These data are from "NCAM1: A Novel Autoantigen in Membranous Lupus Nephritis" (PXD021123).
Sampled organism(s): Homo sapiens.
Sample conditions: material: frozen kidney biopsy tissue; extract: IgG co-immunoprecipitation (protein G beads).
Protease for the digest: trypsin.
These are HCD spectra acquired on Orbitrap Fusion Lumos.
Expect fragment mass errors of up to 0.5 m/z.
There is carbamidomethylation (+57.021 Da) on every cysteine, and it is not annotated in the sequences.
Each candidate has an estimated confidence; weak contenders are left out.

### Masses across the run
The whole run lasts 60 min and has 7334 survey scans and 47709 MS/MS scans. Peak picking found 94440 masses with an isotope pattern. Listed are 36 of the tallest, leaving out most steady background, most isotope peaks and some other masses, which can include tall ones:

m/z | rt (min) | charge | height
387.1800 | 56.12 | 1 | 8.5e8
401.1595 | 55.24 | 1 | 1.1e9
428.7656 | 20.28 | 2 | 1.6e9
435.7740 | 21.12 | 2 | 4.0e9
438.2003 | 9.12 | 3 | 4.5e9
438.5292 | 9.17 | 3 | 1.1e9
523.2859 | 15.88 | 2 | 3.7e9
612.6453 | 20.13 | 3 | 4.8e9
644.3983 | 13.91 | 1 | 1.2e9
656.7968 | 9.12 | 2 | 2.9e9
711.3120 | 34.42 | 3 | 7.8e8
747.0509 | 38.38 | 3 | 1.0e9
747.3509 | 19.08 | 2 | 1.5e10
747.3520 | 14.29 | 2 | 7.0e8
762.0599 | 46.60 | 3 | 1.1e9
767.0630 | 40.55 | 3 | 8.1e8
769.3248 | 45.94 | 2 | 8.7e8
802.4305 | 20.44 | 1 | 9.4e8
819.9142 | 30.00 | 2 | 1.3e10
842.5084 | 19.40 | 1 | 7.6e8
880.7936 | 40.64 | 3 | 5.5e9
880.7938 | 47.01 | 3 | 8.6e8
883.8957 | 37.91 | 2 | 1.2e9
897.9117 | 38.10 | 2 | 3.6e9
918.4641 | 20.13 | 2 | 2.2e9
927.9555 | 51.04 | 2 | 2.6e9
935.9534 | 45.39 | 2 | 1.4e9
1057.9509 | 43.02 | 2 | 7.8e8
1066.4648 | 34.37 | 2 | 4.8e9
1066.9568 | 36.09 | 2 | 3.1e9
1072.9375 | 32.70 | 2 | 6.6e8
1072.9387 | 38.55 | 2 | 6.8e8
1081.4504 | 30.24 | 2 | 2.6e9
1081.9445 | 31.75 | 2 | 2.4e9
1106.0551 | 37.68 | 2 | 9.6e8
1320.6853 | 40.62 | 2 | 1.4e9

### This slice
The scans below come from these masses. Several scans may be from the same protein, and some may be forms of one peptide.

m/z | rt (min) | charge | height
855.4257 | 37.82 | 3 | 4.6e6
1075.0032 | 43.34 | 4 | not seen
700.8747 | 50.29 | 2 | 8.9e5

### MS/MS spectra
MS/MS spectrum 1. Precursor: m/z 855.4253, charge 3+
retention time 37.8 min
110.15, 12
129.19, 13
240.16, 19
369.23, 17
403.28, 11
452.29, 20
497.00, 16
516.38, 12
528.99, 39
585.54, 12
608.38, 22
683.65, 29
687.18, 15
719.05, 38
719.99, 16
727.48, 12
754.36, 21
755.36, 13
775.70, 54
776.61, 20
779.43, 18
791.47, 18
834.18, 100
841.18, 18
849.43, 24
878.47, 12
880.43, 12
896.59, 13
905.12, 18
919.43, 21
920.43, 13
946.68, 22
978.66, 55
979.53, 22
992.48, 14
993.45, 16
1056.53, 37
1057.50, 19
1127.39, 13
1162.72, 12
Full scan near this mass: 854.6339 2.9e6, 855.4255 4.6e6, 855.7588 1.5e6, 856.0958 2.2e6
Assignment: no confident match

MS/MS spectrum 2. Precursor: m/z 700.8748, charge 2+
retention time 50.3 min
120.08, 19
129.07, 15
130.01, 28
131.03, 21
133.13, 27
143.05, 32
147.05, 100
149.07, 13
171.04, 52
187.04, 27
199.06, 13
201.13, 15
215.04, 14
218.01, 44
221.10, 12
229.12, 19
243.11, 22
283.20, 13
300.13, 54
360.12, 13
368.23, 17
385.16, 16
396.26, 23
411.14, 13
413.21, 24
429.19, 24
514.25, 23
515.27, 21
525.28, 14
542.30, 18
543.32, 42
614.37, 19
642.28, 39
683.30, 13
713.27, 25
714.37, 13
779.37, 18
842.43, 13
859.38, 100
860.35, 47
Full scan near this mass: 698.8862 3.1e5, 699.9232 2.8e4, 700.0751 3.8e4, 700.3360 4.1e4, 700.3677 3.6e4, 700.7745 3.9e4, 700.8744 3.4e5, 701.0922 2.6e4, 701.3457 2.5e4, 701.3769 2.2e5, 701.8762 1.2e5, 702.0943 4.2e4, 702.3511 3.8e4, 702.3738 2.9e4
Assignment: GLELEPGAGLFVAQ - 90%
Protein: Collagen alpha-1(XVIII) chain (COL18A1, P39060)
What each peak is: 147.05 -> y1, 218.01 -> y2, 859.38 -> y9, 171.04 -> b2, 300.13 -> b3, 413.21 -> b4, 542.30 -> b5, 129.07 -> y1-H2O, 130.01 -> y1-NH3, 201.13 -> y2-NH3, 842.43 -> y9-NH3, 143.05 -> a2, 385.16 -> a4, 514.25 -> a5, 120.08 -> immonium F, 860.35 -> y9 isotope

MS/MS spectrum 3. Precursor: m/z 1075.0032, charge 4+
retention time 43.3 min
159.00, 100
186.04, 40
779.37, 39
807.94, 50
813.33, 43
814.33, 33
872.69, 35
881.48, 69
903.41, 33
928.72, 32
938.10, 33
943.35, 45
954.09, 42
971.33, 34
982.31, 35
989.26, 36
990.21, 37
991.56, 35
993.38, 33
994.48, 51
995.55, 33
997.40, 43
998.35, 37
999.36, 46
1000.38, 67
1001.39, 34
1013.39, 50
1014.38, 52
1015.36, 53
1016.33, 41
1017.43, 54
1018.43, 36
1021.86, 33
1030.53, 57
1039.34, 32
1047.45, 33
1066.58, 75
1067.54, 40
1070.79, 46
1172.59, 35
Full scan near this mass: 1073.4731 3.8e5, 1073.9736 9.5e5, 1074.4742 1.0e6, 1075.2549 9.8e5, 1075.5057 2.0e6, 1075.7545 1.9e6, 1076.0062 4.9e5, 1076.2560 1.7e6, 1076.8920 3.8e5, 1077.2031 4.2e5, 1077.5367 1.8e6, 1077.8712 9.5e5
Assignment: unassigned

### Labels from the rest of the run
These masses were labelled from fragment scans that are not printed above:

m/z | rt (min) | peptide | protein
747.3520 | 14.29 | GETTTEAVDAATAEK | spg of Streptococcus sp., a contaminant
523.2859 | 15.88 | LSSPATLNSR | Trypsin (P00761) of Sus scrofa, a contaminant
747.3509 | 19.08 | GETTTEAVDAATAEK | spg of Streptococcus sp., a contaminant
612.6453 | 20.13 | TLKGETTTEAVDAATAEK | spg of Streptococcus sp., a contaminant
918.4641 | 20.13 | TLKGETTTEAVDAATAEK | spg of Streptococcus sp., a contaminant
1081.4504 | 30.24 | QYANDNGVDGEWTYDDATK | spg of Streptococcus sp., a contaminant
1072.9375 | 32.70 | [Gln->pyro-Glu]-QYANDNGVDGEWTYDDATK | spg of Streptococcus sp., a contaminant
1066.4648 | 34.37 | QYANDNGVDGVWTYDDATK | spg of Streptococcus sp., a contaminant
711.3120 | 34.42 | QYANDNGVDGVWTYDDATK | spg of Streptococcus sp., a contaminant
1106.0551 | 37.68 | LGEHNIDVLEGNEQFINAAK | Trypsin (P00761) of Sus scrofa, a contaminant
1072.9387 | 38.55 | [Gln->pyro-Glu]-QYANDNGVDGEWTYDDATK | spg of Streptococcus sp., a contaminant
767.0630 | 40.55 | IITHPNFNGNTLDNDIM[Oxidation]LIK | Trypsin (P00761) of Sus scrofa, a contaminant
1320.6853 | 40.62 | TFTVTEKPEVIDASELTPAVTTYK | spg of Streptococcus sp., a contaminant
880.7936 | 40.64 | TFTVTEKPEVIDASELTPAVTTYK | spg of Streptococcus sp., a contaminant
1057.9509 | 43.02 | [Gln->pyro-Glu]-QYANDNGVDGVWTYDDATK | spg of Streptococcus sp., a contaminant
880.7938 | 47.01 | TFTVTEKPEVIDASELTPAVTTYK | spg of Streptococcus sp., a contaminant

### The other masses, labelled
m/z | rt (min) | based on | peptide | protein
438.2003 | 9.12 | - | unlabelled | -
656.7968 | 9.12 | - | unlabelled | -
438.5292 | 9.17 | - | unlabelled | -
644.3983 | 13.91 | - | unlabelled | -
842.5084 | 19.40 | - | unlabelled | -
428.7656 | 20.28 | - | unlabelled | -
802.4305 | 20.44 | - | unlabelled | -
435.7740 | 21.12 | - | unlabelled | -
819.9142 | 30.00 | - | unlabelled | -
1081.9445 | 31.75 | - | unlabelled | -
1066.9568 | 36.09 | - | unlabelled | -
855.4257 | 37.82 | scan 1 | unlabelled | -
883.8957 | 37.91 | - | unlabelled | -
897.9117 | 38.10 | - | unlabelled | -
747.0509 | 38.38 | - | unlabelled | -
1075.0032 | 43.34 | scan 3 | unlabelled | -
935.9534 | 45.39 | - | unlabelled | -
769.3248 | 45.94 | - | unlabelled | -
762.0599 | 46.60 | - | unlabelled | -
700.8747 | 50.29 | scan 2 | GLELEPGAGLFVAQ | COL18A1
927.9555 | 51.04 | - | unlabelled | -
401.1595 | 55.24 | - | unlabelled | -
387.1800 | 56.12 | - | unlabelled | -